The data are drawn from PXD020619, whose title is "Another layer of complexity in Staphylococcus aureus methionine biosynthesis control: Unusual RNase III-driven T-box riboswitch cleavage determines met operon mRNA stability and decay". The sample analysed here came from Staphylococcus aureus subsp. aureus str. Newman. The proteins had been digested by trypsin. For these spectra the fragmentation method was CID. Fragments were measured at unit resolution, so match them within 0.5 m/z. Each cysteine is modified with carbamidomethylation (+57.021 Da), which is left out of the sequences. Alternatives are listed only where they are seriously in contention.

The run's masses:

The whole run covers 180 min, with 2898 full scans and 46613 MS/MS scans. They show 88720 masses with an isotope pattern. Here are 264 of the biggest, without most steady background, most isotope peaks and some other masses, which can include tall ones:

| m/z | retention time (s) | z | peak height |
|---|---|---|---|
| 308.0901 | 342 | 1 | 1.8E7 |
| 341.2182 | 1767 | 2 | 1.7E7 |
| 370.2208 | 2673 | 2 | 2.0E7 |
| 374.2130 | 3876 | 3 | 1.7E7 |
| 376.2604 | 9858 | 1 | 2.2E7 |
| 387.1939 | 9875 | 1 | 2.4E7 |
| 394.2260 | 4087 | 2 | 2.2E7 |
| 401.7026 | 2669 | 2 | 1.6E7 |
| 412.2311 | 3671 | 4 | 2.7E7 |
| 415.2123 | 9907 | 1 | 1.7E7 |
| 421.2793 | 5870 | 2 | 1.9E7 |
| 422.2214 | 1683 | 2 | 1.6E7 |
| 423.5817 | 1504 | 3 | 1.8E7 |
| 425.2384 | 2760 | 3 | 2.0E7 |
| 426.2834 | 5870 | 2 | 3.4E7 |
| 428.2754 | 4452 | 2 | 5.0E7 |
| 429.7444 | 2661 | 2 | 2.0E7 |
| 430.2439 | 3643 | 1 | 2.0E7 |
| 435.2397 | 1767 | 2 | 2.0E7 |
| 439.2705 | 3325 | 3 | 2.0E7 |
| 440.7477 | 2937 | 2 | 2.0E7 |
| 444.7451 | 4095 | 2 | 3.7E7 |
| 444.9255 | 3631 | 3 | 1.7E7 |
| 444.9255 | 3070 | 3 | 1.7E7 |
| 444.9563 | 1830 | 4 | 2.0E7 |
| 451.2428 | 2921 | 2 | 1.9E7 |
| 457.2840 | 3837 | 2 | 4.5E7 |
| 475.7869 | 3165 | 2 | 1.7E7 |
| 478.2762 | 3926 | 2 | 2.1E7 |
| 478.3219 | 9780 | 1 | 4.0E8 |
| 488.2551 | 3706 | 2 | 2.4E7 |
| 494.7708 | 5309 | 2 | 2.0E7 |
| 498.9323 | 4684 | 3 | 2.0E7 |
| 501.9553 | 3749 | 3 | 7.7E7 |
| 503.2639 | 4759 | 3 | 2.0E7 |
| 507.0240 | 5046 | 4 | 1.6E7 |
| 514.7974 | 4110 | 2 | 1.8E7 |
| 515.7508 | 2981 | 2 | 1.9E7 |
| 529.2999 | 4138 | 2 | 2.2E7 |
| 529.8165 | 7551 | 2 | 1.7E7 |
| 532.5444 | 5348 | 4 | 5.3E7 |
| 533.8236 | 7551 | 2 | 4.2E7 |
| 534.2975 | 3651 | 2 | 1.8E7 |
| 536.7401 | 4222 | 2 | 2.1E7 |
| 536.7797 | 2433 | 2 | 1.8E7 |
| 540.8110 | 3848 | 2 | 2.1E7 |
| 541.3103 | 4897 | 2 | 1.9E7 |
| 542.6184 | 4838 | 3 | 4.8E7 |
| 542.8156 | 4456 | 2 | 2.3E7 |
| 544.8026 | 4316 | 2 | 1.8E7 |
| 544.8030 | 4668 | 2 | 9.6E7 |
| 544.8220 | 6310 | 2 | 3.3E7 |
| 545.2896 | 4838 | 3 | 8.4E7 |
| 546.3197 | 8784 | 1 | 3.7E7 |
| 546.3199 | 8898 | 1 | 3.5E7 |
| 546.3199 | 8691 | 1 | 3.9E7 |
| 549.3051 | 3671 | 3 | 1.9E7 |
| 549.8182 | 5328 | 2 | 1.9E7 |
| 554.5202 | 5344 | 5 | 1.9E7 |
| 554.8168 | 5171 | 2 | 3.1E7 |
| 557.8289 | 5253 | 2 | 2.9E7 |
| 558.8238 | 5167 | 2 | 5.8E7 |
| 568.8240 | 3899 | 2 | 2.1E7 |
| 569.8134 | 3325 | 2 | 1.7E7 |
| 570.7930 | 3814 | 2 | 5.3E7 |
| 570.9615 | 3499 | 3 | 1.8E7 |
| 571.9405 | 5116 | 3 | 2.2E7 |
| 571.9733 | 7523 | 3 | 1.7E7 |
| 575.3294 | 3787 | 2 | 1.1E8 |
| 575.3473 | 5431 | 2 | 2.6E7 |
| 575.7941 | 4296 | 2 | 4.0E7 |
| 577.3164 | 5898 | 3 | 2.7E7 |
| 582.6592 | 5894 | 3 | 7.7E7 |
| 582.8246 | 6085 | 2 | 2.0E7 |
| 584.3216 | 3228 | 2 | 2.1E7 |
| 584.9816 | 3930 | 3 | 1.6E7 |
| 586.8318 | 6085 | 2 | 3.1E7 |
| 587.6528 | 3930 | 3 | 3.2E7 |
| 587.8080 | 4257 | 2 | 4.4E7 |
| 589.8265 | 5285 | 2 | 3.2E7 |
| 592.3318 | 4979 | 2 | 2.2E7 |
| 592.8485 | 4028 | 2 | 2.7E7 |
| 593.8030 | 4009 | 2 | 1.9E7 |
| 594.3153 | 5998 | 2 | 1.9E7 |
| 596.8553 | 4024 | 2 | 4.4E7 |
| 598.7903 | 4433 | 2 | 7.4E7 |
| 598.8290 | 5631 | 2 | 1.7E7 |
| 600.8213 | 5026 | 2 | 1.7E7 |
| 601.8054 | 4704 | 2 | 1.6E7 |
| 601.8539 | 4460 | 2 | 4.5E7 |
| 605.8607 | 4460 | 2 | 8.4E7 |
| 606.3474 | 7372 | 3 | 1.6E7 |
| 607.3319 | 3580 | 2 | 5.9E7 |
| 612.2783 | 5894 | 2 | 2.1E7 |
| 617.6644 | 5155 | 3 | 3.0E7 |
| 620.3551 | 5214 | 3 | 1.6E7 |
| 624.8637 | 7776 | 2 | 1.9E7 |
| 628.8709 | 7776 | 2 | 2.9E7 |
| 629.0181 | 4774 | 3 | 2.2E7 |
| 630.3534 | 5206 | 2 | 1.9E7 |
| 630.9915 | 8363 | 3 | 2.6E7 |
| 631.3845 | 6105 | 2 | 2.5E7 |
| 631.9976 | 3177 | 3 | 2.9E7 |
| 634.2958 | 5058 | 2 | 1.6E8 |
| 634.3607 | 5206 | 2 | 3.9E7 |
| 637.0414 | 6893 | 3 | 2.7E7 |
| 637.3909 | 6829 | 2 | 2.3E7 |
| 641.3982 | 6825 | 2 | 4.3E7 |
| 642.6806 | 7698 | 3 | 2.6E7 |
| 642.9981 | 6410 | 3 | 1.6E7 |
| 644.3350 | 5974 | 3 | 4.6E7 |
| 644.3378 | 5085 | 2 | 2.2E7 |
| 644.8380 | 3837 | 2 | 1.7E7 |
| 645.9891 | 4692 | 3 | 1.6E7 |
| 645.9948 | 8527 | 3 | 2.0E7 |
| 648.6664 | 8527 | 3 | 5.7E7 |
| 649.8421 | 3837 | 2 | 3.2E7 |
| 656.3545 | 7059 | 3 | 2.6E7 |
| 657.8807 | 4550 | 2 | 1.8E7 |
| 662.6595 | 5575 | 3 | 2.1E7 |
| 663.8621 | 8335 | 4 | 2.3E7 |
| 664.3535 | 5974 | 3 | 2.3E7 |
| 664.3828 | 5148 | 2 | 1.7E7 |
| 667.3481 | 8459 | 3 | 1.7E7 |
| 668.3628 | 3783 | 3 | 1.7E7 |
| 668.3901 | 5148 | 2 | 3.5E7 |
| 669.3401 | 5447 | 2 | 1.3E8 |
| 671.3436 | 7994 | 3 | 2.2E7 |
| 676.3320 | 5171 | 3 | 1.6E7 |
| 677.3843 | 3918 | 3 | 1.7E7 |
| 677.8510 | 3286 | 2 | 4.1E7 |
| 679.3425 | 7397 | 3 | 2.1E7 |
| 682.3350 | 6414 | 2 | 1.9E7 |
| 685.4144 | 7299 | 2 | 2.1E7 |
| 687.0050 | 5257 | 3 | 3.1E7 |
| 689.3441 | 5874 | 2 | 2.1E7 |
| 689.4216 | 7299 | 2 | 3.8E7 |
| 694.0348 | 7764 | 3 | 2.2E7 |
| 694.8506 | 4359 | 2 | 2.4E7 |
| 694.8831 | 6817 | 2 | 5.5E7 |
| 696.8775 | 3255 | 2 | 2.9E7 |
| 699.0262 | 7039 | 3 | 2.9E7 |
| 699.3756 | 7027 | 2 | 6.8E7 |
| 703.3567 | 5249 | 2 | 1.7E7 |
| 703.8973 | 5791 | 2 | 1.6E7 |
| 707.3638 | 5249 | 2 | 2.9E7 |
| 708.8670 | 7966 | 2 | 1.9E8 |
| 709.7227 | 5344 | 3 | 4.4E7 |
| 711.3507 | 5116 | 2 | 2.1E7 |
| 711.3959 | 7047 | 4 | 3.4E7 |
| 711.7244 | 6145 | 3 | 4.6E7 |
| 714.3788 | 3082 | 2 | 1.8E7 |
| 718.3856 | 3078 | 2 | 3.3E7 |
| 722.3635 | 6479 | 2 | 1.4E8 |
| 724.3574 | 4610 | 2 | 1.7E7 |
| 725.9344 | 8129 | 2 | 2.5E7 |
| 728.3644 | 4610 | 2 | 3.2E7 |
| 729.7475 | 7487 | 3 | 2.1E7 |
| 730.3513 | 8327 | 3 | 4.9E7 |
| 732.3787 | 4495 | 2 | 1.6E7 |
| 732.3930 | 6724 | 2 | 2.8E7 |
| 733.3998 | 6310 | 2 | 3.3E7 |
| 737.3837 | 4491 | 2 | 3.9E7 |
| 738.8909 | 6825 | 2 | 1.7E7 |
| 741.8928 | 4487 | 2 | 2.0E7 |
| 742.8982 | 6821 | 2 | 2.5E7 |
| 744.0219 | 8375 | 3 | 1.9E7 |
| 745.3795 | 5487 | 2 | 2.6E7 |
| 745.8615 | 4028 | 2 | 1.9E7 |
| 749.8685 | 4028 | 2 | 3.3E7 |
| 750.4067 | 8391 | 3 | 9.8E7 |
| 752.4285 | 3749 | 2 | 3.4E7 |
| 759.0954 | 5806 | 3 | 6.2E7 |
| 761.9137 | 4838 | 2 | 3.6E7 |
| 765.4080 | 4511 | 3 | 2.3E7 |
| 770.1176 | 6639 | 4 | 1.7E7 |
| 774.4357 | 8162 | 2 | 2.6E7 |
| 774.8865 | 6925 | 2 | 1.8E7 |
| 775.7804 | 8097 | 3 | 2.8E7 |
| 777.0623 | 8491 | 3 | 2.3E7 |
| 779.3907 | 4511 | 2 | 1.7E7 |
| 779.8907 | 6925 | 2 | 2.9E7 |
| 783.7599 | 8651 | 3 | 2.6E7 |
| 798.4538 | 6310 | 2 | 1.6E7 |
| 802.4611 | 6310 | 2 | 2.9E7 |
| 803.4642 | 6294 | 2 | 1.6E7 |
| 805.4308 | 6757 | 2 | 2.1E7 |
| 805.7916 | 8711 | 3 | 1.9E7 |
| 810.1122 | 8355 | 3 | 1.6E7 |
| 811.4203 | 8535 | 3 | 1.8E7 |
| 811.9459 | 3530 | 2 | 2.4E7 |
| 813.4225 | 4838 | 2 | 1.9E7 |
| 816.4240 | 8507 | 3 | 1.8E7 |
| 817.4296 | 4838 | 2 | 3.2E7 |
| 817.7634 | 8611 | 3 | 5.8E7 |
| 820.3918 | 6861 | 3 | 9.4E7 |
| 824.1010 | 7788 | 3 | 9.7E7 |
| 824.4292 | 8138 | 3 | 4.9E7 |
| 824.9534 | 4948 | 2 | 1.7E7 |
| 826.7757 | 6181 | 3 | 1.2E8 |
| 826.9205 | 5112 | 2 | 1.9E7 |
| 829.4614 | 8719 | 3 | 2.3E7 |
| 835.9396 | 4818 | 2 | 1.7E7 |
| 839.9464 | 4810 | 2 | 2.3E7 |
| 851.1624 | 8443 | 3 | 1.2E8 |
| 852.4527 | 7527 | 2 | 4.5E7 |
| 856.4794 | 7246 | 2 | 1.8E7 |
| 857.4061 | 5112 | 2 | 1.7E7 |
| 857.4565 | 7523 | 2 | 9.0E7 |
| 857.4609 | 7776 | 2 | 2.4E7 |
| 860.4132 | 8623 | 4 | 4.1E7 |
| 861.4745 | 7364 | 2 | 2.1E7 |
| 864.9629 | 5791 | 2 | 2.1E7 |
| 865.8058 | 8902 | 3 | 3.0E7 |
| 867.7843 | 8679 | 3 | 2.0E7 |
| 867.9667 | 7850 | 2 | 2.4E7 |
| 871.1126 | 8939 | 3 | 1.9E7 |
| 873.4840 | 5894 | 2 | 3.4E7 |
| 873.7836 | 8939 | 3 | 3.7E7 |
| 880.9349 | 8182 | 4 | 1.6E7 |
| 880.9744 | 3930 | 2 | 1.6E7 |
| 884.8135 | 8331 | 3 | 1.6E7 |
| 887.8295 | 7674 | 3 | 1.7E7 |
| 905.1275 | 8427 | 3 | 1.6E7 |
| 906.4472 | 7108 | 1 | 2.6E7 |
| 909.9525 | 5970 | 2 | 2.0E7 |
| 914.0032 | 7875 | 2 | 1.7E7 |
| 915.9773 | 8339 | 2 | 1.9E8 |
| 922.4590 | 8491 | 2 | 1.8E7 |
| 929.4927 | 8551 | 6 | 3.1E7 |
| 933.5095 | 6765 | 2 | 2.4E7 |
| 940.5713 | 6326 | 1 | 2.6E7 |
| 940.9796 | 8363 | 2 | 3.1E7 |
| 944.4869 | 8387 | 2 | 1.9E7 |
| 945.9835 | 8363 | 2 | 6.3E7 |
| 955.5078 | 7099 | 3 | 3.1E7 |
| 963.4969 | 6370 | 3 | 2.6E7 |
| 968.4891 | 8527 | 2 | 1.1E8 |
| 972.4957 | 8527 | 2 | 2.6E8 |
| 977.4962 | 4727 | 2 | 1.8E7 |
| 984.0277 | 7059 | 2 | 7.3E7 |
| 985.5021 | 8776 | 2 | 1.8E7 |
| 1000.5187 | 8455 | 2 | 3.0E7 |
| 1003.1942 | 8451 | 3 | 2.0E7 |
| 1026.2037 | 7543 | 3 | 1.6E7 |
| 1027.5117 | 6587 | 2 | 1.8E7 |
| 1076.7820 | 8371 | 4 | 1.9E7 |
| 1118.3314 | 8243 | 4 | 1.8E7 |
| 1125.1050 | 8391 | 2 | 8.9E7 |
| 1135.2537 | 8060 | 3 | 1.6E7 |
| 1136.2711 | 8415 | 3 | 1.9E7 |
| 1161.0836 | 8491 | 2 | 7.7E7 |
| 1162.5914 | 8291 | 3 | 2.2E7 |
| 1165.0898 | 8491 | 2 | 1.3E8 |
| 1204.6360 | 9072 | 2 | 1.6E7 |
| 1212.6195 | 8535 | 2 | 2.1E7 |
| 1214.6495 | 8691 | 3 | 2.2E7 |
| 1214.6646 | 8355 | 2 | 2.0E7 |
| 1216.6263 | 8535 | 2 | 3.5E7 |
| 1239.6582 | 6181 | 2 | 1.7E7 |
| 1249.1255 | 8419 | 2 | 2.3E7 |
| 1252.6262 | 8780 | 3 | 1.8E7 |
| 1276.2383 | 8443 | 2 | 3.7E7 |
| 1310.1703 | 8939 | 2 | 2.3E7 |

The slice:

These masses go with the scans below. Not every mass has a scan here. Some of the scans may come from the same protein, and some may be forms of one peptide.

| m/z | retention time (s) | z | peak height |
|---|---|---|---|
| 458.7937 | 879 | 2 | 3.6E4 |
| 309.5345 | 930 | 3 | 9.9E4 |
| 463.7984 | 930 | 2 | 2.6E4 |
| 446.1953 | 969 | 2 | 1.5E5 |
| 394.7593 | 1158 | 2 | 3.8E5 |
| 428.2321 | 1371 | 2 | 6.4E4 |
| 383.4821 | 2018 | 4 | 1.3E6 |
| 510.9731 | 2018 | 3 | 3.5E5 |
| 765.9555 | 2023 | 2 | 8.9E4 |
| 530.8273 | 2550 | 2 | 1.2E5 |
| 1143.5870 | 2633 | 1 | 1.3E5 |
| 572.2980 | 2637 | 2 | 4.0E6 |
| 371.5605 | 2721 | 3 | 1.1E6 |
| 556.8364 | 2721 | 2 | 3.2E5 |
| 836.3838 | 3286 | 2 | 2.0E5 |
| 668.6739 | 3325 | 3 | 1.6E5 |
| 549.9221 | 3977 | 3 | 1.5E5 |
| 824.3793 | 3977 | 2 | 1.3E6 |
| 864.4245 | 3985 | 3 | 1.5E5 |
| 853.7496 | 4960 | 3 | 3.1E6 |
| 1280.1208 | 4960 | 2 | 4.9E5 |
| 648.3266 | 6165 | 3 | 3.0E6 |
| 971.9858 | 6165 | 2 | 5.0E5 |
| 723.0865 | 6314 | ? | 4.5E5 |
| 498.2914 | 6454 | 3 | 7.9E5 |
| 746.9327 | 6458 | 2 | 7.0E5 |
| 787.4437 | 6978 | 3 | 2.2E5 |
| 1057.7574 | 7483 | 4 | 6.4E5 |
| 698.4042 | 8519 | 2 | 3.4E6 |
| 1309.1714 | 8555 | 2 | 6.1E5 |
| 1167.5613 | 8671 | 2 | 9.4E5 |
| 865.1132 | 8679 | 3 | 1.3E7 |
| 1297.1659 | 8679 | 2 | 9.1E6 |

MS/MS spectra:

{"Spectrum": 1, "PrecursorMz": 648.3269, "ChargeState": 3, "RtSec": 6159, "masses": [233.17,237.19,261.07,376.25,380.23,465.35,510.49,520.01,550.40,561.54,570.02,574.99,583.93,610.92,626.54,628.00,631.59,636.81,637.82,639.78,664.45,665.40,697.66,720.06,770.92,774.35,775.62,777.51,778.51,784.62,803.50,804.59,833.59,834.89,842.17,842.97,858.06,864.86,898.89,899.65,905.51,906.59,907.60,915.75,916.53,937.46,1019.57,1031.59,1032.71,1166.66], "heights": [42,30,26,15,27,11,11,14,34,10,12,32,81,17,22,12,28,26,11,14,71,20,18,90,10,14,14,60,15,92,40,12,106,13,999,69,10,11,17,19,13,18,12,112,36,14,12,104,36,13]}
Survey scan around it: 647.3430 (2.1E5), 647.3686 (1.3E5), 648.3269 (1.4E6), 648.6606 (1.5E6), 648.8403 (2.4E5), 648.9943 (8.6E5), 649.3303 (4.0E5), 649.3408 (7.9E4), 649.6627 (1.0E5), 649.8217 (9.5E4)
Proposed peptide: LFDEFRETQINFQQK 0.99
Marked peaks: 550.40 is y(4), 664.45 is y(5), 777.51 is y(6), 720.06 is y(11)++, 784.62 is y(12)++, 842.17 is y(13)++, 915.75 is y(14)++, 261.07 is b(2), 583.93 is b(9)++, 574.99 is b(9)-H2O++, 631.59 is b(10)-H2O++, 233.17 is a(2), 665.40 is y(5) 13C, 778.51 is y(6) 13C

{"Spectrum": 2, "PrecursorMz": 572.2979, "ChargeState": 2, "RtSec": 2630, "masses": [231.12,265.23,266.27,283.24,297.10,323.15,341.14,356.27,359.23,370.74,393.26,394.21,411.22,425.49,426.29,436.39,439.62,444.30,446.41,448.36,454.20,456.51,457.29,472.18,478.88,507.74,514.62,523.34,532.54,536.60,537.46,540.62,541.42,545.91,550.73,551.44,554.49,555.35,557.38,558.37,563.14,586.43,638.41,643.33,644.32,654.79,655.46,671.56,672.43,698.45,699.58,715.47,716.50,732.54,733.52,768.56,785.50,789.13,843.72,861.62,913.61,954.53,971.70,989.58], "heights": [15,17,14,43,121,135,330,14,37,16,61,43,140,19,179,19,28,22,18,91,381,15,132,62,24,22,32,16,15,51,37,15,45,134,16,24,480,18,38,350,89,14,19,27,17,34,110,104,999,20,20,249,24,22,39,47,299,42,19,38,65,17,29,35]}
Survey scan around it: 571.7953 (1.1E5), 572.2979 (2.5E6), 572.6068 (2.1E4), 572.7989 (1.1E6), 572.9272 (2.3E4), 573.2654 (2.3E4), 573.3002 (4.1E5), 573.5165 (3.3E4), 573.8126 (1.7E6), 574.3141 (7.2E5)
Proposed peptide: ETQINFQQK(+8.01) 0.99
Marked peaks: 283.24 is y(2), 411.22 is y(3), 558.37 is y(4), 672.43 is y(5), 785.50 is y(6), 913.61 is y(7), 457.29 is y(7)++, 359.23 is b(3), 472.18 is b(4), 733.52 is b(6), 989.58 is b(8), 541.42 is y(4)-NH3, 655.46 is y(5)-NH3, 768.56 is y(6)-NH3, 341.14 is b(3)-H2O, 454.20 is b(4)-H2O, 715.47 is b(6)-H2O, 444.30 is a(4), 563.14 is parent-H2O++

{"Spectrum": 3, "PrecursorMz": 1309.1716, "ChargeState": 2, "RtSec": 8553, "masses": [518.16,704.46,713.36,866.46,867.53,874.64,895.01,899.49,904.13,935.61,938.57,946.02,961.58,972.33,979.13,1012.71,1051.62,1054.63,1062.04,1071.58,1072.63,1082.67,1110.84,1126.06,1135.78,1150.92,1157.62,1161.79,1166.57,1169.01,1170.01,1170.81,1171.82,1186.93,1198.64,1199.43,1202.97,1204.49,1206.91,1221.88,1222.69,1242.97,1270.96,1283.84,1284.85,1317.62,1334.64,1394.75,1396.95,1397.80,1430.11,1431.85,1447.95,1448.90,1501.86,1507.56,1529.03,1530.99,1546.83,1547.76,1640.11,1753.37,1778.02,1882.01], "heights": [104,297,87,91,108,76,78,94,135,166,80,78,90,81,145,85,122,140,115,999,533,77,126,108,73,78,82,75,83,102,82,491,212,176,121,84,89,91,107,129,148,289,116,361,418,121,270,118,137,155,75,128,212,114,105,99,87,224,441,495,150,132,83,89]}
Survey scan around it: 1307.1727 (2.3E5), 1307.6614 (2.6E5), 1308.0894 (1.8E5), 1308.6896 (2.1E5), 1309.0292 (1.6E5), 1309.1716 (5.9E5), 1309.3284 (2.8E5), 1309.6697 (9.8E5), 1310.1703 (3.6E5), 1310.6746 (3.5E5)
Proposed peptide: M(+15.99)SQVFQEINQIIVK(+8.01)PLDEIYAD 0.90
Marked peaks: 935.61 is y(8), 1071.58 is y(9), 1170.81 is y(10), 1283.84 is y(11), 1396.95 is y(12), 866.46 is b(7), 1221.88 is b(10), 1334.64 is b(11), 1447.95 is b(12), 1546.83 is b(13), 1242.97 is b(21)++, 1054.63 is y(9)-NH3, 961.58 is b(8)-H2O, 1204.49 is b(10)-NH3, 1317.62 is b(11)-NH3, 1529.03 is b(13)-H2O, 1072.63 is y(9) 13C, 1171.82 is y(10) 13C, 1448.90 is b(12) 13C, 1547.76 is b(13) 13C

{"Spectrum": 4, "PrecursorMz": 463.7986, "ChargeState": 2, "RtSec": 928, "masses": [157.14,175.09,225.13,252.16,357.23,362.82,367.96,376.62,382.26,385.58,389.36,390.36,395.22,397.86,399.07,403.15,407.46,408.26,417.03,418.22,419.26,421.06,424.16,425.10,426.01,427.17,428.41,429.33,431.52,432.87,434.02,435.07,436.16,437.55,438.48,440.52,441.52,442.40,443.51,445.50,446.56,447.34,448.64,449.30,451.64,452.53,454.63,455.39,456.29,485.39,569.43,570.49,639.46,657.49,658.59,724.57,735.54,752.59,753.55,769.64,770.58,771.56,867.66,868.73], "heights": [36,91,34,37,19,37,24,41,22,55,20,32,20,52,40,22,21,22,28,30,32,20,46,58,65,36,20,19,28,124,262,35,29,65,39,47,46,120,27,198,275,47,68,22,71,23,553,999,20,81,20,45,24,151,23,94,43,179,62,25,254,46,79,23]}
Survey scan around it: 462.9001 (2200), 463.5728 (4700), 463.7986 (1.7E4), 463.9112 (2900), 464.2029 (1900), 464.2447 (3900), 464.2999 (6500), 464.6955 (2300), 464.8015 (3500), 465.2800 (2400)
Proposed peptide: RISKPGLR 0.99
Marked peaks: 175.09 is y(1), 442.40 is y(4), 570.49 is y(5), 657.49 is y(6), 770.58 is y(7), 357.23 is b(3), 485.39 is b(4), 752.59 is b(7), 157.14 is y(1)-H2O, 735.54 is b(7)-NH3, 724.57 is a(7), 454.63 is parent-H2O++, 443.51 is y(4) 13C, 658.59 is y(6) 13C, 771.56 is y(7) 13C

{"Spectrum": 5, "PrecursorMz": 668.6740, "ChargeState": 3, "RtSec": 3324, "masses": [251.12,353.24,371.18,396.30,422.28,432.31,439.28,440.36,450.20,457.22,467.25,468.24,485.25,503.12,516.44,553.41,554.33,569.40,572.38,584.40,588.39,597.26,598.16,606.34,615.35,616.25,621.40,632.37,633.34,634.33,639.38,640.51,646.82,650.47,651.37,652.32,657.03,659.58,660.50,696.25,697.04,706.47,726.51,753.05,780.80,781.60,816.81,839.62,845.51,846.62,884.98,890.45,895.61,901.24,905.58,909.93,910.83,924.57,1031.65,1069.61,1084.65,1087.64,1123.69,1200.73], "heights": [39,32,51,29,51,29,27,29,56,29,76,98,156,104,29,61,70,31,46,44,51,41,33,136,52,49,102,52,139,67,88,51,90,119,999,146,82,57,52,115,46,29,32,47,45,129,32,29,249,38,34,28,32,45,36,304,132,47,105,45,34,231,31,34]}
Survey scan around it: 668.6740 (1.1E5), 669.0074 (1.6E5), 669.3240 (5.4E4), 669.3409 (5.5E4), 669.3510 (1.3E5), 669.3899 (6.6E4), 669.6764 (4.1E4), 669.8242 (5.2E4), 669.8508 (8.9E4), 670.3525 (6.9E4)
Proposed peptide: GQEGAGIVVSDQNELK(+8.01)GER(+10.01) 0.99
Marked peaks: 371.18 is y(3), 597.26 is y(10)++, 646.82 is y(11)++, 696.25 is y(12)++, 753.05 is y(13)++, 781.60 is y(14)++, 909.93 is y(17)++, 353.24 is y(3)-H2O, 845.51 is y(16)++ or y(7)-H2O

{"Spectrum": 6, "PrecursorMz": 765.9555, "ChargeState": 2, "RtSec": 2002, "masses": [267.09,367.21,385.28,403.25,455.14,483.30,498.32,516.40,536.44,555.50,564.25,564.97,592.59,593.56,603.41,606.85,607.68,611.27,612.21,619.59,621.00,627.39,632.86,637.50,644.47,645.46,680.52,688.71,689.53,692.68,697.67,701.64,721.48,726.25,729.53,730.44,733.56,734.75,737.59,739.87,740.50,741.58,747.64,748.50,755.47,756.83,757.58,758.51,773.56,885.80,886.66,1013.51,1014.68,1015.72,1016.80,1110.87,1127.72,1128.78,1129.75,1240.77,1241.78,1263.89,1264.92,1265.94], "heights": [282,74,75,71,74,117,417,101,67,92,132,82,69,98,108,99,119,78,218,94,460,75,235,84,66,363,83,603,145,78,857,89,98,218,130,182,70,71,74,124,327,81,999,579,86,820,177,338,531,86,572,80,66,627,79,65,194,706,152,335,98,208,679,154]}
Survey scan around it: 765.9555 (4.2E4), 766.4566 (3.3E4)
Proposed peptide: HEK(+8.01)LELPASNIK(+8.01)K(+8.01) 0.99
Marked peaks: 773.56 is y(7), 886.66 is y(8), 1015.72 is y(9), 1128.78 is y(10), 564.97 is y(10)++, 1264.92 is y(11), 697.67 is y(12)++, 267.09 is b(2), 403.25 is b(3), 516.40 is b(4), 645.46 is b(5), 758.51 is b(6), 1013.51 is b(9), 1127.72 is b(10), 1240.77 is b(11), 621.00 is b(11)++, 755.47 is y(7)-H2O, 1110.87 is y(10)-H2O, 385.28 is b(3)-H2O, 627.39 is b(5)-H2O, 740.50 is b(6)-H2O, 756.83 is parent-H2O++, 741.58 is b(6)-H2O 13C, 1016.80 is y(9) 13C, 1129.75 is y(10) 13C, 1241.78 is b(11) 13C, 1265.94 is y(11) 13C

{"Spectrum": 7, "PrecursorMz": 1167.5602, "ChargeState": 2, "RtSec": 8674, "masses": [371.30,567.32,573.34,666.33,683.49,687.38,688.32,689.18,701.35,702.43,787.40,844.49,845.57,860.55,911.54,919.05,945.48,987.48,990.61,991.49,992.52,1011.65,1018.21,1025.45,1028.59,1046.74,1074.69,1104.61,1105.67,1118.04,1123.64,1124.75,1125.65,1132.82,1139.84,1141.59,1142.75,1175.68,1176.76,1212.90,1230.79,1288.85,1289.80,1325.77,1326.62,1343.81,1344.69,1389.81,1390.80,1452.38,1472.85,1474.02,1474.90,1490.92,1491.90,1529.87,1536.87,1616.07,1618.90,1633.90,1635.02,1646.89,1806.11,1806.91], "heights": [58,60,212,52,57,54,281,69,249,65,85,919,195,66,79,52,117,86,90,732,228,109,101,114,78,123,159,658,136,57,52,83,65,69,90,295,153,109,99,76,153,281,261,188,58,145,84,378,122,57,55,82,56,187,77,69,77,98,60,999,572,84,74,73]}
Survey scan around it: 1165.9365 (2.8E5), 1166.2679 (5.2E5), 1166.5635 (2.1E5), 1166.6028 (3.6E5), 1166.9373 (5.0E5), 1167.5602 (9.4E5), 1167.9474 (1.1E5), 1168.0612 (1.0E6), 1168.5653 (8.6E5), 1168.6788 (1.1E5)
Proposed peptide: VSLNDGDPFTIALFGVDSDADR(+10.01) 0.99
Marked peaks: 371.30 is y(3), 573.34 is y(5), 688.32 is y(6), 787.40 is y(7), 844.49 is y(8), 991.49 is y(9), 1104.61 is y(10), 1175.68 is y(11), 1288.85 is y(12), 1389.81 is y(13), 1536.87 is y(14), 1633.90 is y(15), 1806.11 is y(17), 1018.21 is y(19)++, 1074.69 is y(20)++, 1118.04 is y(21)++, 701.35 is b(7), 945.48 is b(9), 1046.74 is b(10), 1230.79 is b(12), 1343.81 is b(13), 1490.92 is b(14), 1646.89 is b(16), 683.49 is b(7)-H2O, 1028.59 is b(10)-H2O, 1141.59 is b(11)-H2O, 1325.77 is b(13)-H2O, 1472.85 is b(14)-H2O, 1529.87 is b(15)-H2O, 1618.90 is a(16), 689.18 is y(6) 13C, 702.43 is b(7) 13C, 845.57 is y(8) 13C, 992.52 is y(9) 13C, 1105.67 is y(10) 13C, 1142.75 is b(11)-H2O 13C, 1176.76 is y(11) 13C, 1289.80 is y(12) 13C, 1326.62 is b(13)-H2O 13C, 1344.69 is b(13) 13C, 1390.80 is y(13) 13C, 1491.90 is b(14) 13C, 1635.02 is y(15) 13C

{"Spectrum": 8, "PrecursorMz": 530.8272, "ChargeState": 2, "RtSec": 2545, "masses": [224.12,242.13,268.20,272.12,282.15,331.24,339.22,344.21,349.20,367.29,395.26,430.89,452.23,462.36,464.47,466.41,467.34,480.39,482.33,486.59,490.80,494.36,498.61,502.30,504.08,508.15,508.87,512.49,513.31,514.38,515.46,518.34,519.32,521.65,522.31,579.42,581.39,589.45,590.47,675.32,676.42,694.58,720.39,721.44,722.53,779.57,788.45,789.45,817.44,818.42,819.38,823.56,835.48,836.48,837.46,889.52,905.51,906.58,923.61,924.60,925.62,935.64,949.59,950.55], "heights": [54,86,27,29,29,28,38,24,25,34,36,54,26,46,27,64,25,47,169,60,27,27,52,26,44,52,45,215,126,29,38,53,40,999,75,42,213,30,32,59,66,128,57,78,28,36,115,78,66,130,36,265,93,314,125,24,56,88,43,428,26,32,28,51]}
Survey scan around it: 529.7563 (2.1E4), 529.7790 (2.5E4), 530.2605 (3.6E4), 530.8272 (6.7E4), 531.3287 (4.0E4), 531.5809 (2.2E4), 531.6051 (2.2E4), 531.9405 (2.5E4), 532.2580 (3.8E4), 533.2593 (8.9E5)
Proposed peptide: K(+8.01)TEIVSIPR(+10.01) 0.99
Marked peaks: 282.15 is y(2), 395.26 is y(3), 482.33 is y(4), 242.13 is y(4)++, 581.39 is y(5), 694.58 is y(6), 823.56 is y(7), 924.60 is y(8), 367.29 is b(3), 480.39 is b(4), 579.42 is b(5), 779.57 is b(7), 676.42 is y(6)-H2O, 906.58 is y(8)-H2O, 349.20 is b(3)-H2O, 462.36 is b(4)-H2O, 339.22 is a(3), 521.65 is parent-H2O++, 925.62 is y(8) 13C

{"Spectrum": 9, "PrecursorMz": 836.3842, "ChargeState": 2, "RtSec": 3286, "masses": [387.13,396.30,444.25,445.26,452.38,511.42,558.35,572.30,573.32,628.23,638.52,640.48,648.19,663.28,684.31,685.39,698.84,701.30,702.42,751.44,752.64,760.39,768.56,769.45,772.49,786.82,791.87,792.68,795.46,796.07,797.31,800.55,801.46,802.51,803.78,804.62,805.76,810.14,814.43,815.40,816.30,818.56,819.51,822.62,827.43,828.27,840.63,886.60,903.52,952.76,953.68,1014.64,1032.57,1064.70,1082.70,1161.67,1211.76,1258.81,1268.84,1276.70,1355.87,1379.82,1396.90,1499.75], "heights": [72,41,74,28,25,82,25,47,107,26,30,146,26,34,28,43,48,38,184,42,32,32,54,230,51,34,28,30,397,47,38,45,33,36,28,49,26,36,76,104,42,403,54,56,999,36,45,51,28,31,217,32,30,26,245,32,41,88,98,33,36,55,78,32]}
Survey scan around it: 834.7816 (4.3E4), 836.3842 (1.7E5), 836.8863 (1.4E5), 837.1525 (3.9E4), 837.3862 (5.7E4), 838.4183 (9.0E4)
Proposed peptide: QM(+15.99)QGEEIAEEDLQK(+8.01) 0.99
Marked peaks: 396.30 is y(3), 511.42 is y(4), 640.48 is y(5), 769.45 is y(6), 840.63 is y(7), 953.68 is y(8), 1082.70 is y(9), 1211.76 is y(10), 1268.84 is y(11), 1396.90 is y(12), 772.49 is y(13)++, 903.52 is b(8), 1032.57 is b(9), 1161.67 is b(10), 1276.70 is b(11), 751.44 is y(6)-H2O, 822.62 is y(7)-H2O, 1064.70 is y(9)-H2O, 1379.82 is y(12)-NH3, 444.25 is b(4)-NH3, 572.30 is b(5)-H2O, 573.32 is b(5)-NH3, 701.30 is b(6)-H2O, 702.42 is b(6)-NH3, 814.43 is b(7)-H2O, 815.40 is b(7)-NH3, 1014.64 is b(9)-H2O, 1499.75 is b(13)-H2O, 827.43 is parent-H2O++, 445.26 is b(4)-NH3 13C, 816.30 is b(7)-NH3 13C

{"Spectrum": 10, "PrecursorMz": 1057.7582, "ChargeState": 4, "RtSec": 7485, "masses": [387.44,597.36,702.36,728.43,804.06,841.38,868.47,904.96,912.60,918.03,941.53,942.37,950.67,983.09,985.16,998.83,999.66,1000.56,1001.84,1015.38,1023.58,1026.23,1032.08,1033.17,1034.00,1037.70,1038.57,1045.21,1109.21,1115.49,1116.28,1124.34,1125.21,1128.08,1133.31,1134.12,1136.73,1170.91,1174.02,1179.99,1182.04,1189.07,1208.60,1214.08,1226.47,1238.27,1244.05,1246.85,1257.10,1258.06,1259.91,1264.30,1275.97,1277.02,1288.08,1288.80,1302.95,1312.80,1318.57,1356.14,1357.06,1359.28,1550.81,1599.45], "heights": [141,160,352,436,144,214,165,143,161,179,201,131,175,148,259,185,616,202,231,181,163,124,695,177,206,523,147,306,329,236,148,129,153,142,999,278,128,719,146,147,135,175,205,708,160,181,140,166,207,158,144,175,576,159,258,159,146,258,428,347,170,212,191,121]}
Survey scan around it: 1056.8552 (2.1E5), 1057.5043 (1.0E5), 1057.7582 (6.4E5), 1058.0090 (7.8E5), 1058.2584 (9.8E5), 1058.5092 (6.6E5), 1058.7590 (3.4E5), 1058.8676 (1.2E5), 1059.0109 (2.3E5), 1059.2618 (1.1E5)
Proposed peptide: QM(+15.99)QGEEIAEEDLQK(+8.01)AQEQAQAIEK(+8.01)DENISALMNAEQK(+8.01) 0.99
Marked peaks: 597.36 is y(5), 728.43 is y(6), 841.38 is y(7), 912.60 is y(8), 999.66 is y(9), 1226.47 is y(11), 804.06 is y(14)++, 868.47 is y(15)++, 1124.34 is y(20)++, 1189.07 is y(21)++, 1288.08 is y(23)++, 1356.14 is y(24)++, 985.16 is y(26)+++, 1023.58 is y(27)+++, 1133.31 is y(30)+++, 1170.91 is y(31)+++, 1214.08 is y(32)+++, 1275.97 is y(34)+++, 1318.57 is y(35)+++, 1001.84 is b(26)+++, 1208.60 is y(11)-H2O, 702.36 is b(6)-NH3, 1238.27 is b(22)-H2O++, 1000.56 is y(9) 13C

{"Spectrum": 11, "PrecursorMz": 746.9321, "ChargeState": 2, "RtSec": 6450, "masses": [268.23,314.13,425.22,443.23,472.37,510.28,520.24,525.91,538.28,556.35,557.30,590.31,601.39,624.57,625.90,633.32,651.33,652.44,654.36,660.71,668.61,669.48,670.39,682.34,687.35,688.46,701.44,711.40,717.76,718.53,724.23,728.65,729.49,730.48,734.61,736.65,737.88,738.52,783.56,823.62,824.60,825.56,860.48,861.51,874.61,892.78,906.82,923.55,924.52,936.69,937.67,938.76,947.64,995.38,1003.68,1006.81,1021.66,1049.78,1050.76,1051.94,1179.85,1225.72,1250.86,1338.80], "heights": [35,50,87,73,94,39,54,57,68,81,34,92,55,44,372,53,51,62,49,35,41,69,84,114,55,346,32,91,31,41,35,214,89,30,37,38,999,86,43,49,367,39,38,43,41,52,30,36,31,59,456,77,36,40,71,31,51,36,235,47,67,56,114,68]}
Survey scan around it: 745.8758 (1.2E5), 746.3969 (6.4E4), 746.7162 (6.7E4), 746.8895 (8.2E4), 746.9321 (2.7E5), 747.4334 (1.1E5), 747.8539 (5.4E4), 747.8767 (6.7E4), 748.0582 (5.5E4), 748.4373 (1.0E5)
Proposed peptide: EIAEILK(+8.01)SEGFIK(+8.01) 0.99
Marked peaks: 268.23 is y(2), 472.37 is y(4), 601.39 is y(5), 688.46 is y(6), 824.60 is y(7), 937.67 is y(8), 1050.76 is y(9), 525.91 is y(9)++, 1179.85 is y(10), 590.31 is y(10)++, 1250.86 is y(11), 625.90 is y(11)++, 682.34 is y(12)++, 314.13 is b(3), 443.23 is b(4), 556.35 is b(5), 669.48 is b(6), 1021.66 is b(9), 1225.72 is b(11), 1338.80 is b(12), 425.22 is b(4)-H2O, 538.28 is b(5)-H2O, 874.61 is b(8)-H2O, 1003.68 is b(9)-H2O, 737.88 is parent-H2O++, 557.30 is b(5) 13C, 825.56 is y(7) 13C, 938.76 is y(8) 13C, 1051.94 is y(9) 13C

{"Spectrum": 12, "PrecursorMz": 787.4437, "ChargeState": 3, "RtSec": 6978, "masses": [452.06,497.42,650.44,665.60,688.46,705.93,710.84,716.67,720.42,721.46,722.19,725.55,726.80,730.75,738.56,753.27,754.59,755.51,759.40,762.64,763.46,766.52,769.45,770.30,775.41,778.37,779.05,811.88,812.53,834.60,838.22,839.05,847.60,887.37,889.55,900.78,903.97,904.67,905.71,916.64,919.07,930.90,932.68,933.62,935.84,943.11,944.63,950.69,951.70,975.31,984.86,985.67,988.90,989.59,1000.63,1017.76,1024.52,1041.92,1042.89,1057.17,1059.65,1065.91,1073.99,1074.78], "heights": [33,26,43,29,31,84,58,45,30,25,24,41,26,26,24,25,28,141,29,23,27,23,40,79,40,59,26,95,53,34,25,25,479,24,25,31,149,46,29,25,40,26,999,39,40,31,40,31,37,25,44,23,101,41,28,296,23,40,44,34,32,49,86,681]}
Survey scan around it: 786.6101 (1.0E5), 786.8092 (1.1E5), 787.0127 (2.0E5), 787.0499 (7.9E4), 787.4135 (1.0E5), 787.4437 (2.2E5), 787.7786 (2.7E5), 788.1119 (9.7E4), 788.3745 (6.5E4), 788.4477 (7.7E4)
Proposed peptide: VLNGLGIALVSTSEGVITDK(+8.01)EAR(+10.01) 0.90
Marked peaks: 705.93 is y(13)++, 755.51 is y(14)++, 811.88 is y(15)++, 847.60 is y(16)++, 903.97 is y(17)++, 932.68 is y(18)++, 1017.76 is y(20)++, 1074.78 is y(21)++, 497.42 is b(5), 738.56 is b(8), 950.69 is b(10), 988.90 is b(20)++ or y(19)++

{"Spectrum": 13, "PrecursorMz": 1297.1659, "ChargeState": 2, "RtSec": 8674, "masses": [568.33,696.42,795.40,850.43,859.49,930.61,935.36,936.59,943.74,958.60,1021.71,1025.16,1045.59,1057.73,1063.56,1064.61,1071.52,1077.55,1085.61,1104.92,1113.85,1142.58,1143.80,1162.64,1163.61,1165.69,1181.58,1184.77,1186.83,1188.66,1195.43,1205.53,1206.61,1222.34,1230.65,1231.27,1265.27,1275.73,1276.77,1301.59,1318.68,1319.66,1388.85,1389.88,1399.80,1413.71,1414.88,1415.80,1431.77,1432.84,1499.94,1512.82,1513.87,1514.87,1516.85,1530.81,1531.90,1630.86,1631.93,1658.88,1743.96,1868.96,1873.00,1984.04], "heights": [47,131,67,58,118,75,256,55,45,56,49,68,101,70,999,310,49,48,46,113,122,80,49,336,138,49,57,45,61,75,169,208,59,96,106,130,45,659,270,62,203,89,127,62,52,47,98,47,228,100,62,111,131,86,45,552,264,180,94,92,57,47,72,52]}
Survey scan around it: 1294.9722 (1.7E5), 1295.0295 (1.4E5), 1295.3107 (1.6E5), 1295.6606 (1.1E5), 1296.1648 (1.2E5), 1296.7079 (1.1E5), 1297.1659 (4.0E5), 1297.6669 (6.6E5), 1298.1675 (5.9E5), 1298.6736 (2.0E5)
Proposed peptide: MSQVFQEINQIIVKPLDEIYAD 0.99
Marked peaks: 1063.56 is y(9), 1162.64 is y(10), 1275.73 is y(11), 1388.85 is y(12), 1516.85 is y(13), 1630.86 is y(14), 1743.96 is y(15), 1873.00 is y(16), 850.43 is b(7), 1077.55 is b(9), 1205.53 is b(10), 1318.68 is b(11), 1431.77 is b(12), 1530.81 is b(13), 1658.88 is b(14), 1868.96 is b(16), 1113.85 is b(19)++, 1195.43 is b(20)++, 1230.65 is b(21)++, 1045.59 is y(9)-H2O, 1499.94 is y(13)-NH3, 1188.66 is b(10)-NH3, 1301.59 is b(11)-NH3, 1413.71 is b(12)-H2O, 1512.82 is b(13)-H2O, 1513.87 is b(13)-NH3, 1064.61 is y(9) 13C, 1163.61 is y(10) 13C, 1206.61 is b(10) 13C, 1276.77 is y(11) 13C, 1319.66 is b(11) 13C, 1389.88 is y(12) 13C, 1432.84 is b(12) 13C, 1514.87 is b(13)-NH3 13C, 1531.90 is b(13) 13C, 1631.93 is y(14) 13C

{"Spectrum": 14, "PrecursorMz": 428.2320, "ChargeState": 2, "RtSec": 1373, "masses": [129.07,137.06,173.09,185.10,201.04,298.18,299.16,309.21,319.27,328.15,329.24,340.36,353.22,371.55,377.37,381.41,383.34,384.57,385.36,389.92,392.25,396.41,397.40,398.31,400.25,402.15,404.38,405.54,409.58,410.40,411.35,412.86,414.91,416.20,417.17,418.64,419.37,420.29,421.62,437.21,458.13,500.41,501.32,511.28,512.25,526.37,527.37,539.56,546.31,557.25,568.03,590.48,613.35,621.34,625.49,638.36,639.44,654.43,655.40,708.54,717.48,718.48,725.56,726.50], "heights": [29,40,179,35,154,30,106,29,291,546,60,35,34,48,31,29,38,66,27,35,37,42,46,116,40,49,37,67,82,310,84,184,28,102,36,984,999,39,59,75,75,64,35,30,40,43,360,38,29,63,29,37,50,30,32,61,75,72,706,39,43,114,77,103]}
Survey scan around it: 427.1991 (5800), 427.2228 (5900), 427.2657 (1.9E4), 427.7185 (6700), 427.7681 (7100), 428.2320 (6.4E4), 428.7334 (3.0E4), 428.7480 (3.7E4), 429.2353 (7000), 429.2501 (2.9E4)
Proposed peptide: SLQEVNR(+10.01) 0.50 or SIQEVNR(+10.01) 0.50
These differ only by I and L, which have the same mass.
Marked peaks under the best match: 185.10 is y(1), 299.16 is y(2), 398.31 is y(3), 527.37 is y(4), 655.40 is y(5), 328.15 is y(5)++, 201.04 is b(2), 458.13 is b(4), 557.25 is b(5), 638.36 is y(5)-NH3, 319.27 is y(5)-H2O++, 654.43 is b(6)-NH3, 173.09 is a(2), 419.37 is parent-H2O++

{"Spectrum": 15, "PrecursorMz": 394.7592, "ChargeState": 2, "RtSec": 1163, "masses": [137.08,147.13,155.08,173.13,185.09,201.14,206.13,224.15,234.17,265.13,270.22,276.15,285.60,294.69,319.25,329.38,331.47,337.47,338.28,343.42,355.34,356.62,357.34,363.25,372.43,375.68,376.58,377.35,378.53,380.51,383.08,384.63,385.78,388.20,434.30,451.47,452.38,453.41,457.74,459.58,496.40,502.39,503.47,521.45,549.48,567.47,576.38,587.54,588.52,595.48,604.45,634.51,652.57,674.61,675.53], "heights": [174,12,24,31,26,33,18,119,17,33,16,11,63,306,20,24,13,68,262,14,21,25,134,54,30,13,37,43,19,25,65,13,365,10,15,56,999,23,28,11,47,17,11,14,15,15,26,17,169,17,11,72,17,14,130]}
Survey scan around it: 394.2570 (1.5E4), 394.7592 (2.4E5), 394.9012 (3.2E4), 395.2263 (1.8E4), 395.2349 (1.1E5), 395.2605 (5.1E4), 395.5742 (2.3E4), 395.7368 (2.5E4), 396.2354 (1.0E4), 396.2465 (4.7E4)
Proposed peptide: ISK(+8.01)PGLR(+10.01) 0.99
Marked peaks: 185.09 is y(1), 355.34 is y(3), 452.38 is y(4), 588.52 is y(5), 294.69 is y(5)++, 675.53 is y(6), 201.14 is b(2), 319.25 is b(3)-H2O, 173.13 is a(2), 338.28 is y(3)-NH3 or y(6)++, 385.78 is parent-H2O++, 453.41 is y(4) 13C

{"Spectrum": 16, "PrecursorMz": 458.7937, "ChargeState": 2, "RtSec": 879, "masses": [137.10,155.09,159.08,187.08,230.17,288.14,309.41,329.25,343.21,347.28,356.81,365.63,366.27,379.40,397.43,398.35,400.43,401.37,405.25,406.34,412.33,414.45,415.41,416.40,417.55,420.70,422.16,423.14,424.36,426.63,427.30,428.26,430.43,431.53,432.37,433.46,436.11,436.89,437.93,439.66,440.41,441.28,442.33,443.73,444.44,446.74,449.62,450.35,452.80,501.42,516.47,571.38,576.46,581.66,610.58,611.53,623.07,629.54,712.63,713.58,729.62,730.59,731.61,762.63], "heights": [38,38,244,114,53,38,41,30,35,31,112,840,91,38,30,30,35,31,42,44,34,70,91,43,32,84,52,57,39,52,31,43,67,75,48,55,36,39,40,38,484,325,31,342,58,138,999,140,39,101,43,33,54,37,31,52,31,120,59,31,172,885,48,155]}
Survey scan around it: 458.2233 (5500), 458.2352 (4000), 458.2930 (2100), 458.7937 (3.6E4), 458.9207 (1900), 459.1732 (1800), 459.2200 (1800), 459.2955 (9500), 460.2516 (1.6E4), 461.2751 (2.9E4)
Proposed peptide: SVTQK(+8.01)PIK(+8.01) 0.99
Marked peaks: 155.09 is y(1), 501.42 is y(4), 629.54 is y(5), 730.59 is y(6), 415.41 is y(7)++, 187.08 is b(2), 288.14 is b(3), 762.63 is b(7), 712.63 is y(6)-H2O, 356.81 is y(6)-H2O++, 398.35 is b(4)-H2O, 159.08 is a(2), 365.63 is y(3) or y(6)++, 449.62 is parent-H2O++, 731.61 is y(6) 13C

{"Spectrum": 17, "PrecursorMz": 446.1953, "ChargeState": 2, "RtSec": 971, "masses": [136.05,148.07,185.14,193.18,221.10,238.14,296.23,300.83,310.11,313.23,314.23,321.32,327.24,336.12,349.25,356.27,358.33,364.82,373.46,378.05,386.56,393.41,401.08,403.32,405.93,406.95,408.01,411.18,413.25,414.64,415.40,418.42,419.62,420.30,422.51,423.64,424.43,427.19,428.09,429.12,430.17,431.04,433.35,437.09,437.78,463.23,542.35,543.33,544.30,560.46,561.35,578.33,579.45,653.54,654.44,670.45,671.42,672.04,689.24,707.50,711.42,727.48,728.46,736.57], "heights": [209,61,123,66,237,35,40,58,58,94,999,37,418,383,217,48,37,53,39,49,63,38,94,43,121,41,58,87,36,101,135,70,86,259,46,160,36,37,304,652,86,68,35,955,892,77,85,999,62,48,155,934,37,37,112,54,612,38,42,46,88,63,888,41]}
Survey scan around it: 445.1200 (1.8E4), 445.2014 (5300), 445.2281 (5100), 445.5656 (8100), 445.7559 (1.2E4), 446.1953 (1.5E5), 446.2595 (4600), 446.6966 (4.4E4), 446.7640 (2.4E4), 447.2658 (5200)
Proposed peptide: YGQNDER(+10.01) 0.99
Marked peaks: 185.14 is y(1), 314.23 is y(2), 429.12 is y(3), 543.33 is y(4), 671.42 is y(5), 336.12 is y(5)++, 728.46 is y(6), 221.10 is b(2), 349.25 is b(3), 463.23 is b(4), 578.33 is b(5), 296.23 is y(2)-H2O, 411.18 is y(3)-H2O, 654.44 is y(5)-NH3, 711.42 is y(6)-NH3, 561.35 is b(5)-NH3, 689.24 is b(6)-H2O, 193.18 is a(2), 321.32 is a(3), 437.09 is parent-H2O++, 430.17 is y(3) 13C, 544.30 is y(4) 13C, 579.45 is b(5) 13C

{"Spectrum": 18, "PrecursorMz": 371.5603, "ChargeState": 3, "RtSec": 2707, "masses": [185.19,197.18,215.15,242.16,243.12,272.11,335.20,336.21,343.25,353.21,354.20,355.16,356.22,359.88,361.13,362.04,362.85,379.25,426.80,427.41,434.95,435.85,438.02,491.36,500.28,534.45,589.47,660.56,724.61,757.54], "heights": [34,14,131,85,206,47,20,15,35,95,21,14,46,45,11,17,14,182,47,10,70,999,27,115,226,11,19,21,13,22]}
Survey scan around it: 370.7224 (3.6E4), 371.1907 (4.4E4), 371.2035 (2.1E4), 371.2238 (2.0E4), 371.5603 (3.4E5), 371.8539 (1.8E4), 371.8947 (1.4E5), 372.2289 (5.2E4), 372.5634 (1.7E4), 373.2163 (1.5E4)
Proposed peptide: LELPASNIKK 0.99
Marked peaks: 589.47 is y(5), 660.56 is y(6), 757.54 is y(7), 379.25 is y(7)++, 435.85 is y(8)++, 500.28 is y(9)++, 243.12 is b(2), 356.22 is b(3), 426.80 is y(8)-H2O++, 491.36 is y(9)-H2O++, 215.15 is a(2) or y(6)-H2O+++

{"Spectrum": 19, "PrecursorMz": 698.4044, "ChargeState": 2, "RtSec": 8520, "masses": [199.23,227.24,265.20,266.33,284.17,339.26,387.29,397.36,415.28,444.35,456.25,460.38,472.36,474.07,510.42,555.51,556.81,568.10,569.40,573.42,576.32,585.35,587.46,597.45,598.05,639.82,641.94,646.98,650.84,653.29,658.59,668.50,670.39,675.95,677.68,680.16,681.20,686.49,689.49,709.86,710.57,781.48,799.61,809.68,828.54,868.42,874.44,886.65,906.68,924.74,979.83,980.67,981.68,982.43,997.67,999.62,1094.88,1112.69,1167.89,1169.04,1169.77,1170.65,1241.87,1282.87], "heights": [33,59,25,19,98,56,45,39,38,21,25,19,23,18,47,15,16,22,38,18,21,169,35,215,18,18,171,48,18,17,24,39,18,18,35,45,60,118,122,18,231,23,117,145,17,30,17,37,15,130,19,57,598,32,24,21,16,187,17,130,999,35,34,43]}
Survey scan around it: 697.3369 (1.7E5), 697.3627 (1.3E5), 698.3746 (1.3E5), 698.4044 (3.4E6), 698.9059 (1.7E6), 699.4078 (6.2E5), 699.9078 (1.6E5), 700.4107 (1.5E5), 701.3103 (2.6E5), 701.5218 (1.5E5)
Proposed peptide: ILGMGDVLSLIEK(+8.01) 0.99
Marked peaks: 510.42 is y(4), 597.45 is y(5), 710.57 is y(6), 809.68 is y(7), 924.74 is y(8), 981.68 is y(9), 1112.69 is y(10), 1169.77 is y(11), 585.35 is y(11)++, 1282.87 is y(12), 641.94 is y(12)++, 227.24 is b(2), 415.28 is b(4), 472.36 is b(5), 587.46 is b(6), 686.49 is b(7), 799.61 is b(8), 886.65 is b(9), 999.62 is b(10), 1241.87 is b(12), 906.68 is y(8)-H2O, 569.40 is b(6)-H2O, 668.50 is b(7)-H2O, 781.48 is b(8)-H2O, 199.23 is a(2), 387.29 is a(4), 444.35 is a(5), 284.17 is y(2) or b(3), 689.49 is parent-H2O++, 1170.65 is y(11) 13C

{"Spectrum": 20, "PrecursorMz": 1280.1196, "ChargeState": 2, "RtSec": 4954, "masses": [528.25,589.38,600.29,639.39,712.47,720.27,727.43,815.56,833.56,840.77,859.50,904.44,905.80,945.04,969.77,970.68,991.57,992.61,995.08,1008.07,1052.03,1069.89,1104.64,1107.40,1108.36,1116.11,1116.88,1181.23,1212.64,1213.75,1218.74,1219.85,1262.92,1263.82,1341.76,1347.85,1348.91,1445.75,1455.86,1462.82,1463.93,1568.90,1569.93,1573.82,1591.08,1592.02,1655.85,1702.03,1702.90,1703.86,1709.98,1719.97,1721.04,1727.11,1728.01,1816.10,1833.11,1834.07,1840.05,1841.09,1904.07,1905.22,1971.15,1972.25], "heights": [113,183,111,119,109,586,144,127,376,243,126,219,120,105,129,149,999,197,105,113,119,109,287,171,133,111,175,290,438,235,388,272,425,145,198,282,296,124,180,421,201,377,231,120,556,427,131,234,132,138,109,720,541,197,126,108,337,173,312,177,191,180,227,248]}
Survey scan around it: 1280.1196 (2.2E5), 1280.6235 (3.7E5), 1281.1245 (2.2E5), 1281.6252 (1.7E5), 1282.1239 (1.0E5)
Proposed peptide: AQEQAQAIEKDENISALMNAEQK 0.99
Marked peaks: 589.38 is y(5), 720.27 is y(6), 833.56 is y(7), 904.44 is y(8), 991.57 is y(9), 1104.64 is y(10), 1218.74 is y(11), 1347.85 is y(12), 1462.82 is y(13), 1591.08 is y(14), 1719.97 is y(15), 1833.11 is y(16), 1904.07 is y(17), 1116.11 is y(20)++, 528.25 is b(5), 727.43 is b(7), 840.77 is b(8), 969.77 is b(9), 1212.64 is b(11), 1341.76 is b(12), 1455.86 is b(13), 1568.90 is b(14), 1655.85 is b(15), 1727.11 is b(16), 1840.05 is b(17), 1971.15 is b(18), 815.56 is y(7)-H2O, 1445.75 is y(13)-NH3, 1573.82 is y(14)-NH3, 1702.03 is y(15)-H2O, 1816.10 is y(16)-NH3, 639.39 is b(6)-NH3, 1709.98 is b(16)-NH3, 992.61 is y(9) 13C, 1213.75 is b(11) 13C, 1219.85 is y(11) 13C, 1348.91 is y(12) 13C, 1463.93 is y(13) 13C, 1569.93 is b(14) 13C, 1592.02 is y(14) 13C, 1702.90 is y(15)-H2O 13C, 1721.04 is y(15) 13C, 1728.01 is b(16) 13C, 1834.07 is y(16) 13C, 1841.09 is b(17) 13C, 1905.22 is y(17) 13C, 1972.25 is b(18) 13C

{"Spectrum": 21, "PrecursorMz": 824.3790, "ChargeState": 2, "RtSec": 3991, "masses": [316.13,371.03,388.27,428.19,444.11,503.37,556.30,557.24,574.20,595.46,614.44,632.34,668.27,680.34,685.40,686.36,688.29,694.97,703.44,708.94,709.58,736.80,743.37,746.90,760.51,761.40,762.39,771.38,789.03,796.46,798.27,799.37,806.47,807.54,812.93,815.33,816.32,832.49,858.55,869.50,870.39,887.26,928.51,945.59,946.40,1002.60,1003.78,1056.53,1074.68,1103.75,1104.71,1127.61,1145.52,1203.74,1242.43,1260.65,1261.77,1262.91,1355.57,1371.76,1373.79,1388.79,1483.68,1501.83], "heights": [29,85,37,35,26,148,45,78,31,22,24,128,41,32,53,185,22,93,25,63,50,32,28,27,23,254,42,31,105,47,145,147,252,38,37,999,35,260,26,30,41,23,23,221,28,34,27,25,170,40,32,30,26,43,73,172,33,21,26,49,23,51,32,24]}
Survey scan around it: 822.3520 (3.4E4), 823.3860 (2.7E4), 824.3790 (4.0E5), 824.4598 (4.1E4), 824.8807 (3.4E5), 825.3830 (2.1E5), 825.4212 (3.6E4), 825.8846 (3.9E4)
Proposed peptide: QMQGEEIAEEDLQK 0.99
Marked peaks: 503.37 is y(4), 632.34 is y(5), 761.40 is y(6), 832.49 is y(7), 945.59 is y(8), 1074.68 is y(9), 1203.74 is y(10), 1388.79 is y(12), 694.97 is y(12)++, 760.51 is y(13)++, 574.20 is b(5), 703.44 is b(6), 1145.52 is b(10), 1373.79 is b(12), 614.44 is y(5)-H2O, 743.37 is y(6)-H2O, 928.51 is y(8)-NH3, 1056.53 is y(9)-H2O, 1371.76 is y(12)-NH3, 371.03 is b(3)-NH3, 428.19 is b(4)-NH3, 556.30 is b(5)-H2O, 557.24 is b(5)-NH3, 685.40 is b(6)-H2O, 686.36 is b(6)-NH3, 798.27 is b(7)-H2O, 799.37 is b(7)-NH3, 869.50 is b(8)-H2O, 870.39 is b(8)-NH3, 1127.61 is b(10)-H2O, 1355.57 is b(12)-H2O, 1483.68 is b(13)-H2O, 1260.65 is y(11) or b(11), 815.33 is parent-H2O++, 762.39 is y(6) 13C, 946.40 is y(8) 13C

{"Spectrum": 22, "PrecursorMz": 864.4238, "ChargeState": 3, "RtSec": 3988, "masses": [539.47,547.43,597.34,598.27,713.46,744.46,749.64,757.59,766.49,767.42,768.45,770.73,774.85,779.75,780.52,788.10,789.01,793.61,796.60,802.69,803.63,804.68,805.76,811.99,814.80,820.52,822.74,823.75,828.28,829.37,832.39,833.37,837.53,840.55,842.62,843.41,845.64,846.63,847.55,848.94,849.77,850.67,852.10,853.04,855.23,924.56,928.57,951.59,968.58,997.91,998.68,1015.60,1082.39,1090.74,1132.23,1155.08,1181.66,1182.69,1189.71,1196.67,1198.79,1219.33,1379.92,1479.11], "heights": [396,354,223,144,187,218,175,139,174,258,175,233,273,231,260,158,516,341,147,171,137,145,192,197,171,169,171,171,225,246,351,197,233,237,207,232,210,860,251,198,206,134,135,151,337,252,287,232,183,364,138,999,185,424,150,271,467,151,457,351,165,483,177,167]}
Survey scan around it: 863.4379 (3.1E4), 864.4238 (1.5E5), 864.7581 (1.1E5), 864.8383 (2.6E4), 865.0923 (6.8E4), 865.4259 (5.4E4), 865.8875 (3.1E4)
Proposed peptide: AQEQAQAIEK(+8.01)DENISALM(+15.99)NAEQK(+8.01) 0.99
Marked peaks: 597.34 is y(5), 744.46 is y(6), 928.57 is y(8), 1015.60 is y(9), 811.99 is y(14)++, 968.58 is y(17)++, 1132.23 is y(20)++, 1196.67 is y(21)++, 840.55 is b(8), 789.01 is b(14)++, 832.39 is b(15)++, 997.91 is b(18)++, 1090.74 is b(20)++, 1155.08 is b(21)++, 1219.33 is b(22)++, 951.59 is b(9)-H2O

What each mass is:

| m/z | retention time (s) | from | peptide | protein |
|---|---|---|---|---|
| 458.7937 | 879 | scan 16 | SVTQK(+8.01)PIK(+8.01) | ffh |
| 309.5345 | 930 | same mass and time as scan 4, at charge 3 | RISKPGLR | rpsH |
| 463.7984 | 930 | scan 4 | RISKPGLR | rpsH |
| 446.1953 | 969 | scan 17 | YGQNDER(+10.01) | rpsH |
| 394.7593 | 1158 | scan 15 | ISK(+8.01)PGLR(+10.01) | rpsH |
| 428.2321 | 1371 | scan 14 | SLQEVNR(+10.01) (I or L uncertain) | ffh |
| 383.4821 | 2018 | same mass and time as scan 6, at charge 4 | HEK(+8.01)LELPASNIK(+8.01)K(+8.01) | rpsH |
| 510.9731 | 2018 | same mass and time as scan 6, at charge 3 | HEK(+8.01)LELPASNIK(+8.01)K(+8.01) | rpsH |
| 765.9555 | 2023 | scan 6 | HEK(+8.01)LELPASNIK(+8.01)K(+8.01) | rpsH |
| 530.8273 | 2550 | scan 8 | K(+8.01)TEIVSIPR(+10.01) | Cell envelope-related transcriptional attenuator (A0A0H3KIE3) |
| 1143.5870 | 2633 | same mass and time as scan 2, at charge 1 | ETQINFQQK(+8.01) | NWMN_1737 |
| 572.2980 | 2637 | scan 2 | ETQINFQQK(+8.01) | NWMN_1737 |
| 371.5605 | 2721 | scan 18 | LELPASNIKK | rpsH |
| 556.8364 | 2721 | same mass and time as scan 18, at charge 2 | LELPASNIKK | rpsH |
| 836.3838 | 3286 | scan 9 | QM(+15.99)QGEEIAEEDLQK(+8.01) | NWMN_1737 |
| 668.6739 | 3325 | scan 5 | GQEGAGIVVSDQNELK(+8.01)GER(+10.01) | purF |
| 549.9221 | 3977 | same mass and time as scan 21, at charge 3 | QMQGEEIAEEDLQK | NWMN_1737 |
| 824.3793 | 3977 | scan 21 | QMQGEEIAEEDLQK | NWMN_1737 |
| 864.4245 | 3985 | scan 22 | AQEQAQAIEK(+8.01)DENISALM(+15.99)NAEQK(+8.01) | NWMN_1737 |
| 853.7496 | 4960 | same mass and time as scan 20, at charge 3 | AQEQAQAIEKDENISALMNAEQK | NWMN_1737 |
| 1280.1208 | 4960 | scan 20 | AQEQAQAIEKDENISALMNAEQK | NWMN_1737 |
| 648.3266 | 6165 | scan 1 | LFDEFRETQINFQQK | NWMN_1737 |
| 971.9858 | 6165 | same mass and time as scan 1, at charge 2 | LFDEFRETQINFQQK | NWMN_1737 |
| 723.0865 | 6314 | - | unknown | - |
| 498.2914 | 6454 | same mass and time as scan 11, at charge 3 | EIAEILK(+8.01)SEGFIK(+8.01) | rpsH |
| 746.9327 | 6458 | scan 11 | EIAEILK(+8.01)SEGFIK(+8.01) | rpsH |
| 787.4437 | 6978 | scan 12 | VLNGLGIALVSTSEGVITDK(+8.01)EAR(+10.01) | rpsH |
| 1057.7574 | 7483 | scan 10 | QM(+15.99)QGEEIAEEDLQK(+8.01)AQEQAQAIEK(+8.01)DENISALMNAEQK(+8.01) | NWMN_1737 |
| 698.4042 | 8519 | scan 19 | ILGMGDVLSLIEK(+8.01) | ffh |
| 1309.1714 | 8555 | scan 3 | M(+15.99)SQVFQEINQIIVK(+8.01)PLDEIYAD | NWMN_1737 |
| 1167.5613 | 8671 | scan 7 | VSLNDGDPFTIALFGVDSDADR(+10.01) | Cell envelope-related transcriptional attenuator (A0A0H3KIE3) |
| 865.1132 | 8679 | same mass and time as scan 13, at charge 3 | MSQVFQEINQIIVKPLDEIYAD | NWMN_1737 |
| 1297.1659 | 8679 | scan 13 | MSQVFQEINQIIVKPLDEIYAD | NWMN_1737 |

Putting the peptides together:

- Scans 1, 2, 3, 9, 10, 13, 20, 21 and 22: 6 peptides of UPF0342 protein NWMN_1737 (NWMN_1737, A6QI27). These scans cover residues 41-114 of its 114 residues.
- Scans 4, 6, 11, 12, 15, 17 and 18: 7 peptides of Small ribosomal subunit protein uS8 (rpsH, A6QJ78). These scans cover residues 22-47, 66-72, 79-86 and 97-119 of its 132 residues.
- Scans 7 and 8: 2 peptides of Cell envelope-related transcriptional attenuator (NWMN_2211, A0A0H3KIE3). These scans cover residues 61-82 and 105-113 of its 315 residues.
- Scans 14, 16 and 19: 3 peptides of Signal recognition particle protein (ffh, A0A0H3K7R7). These scans cover residues 265-272, 295-307 and 409-415 of its 455 residues.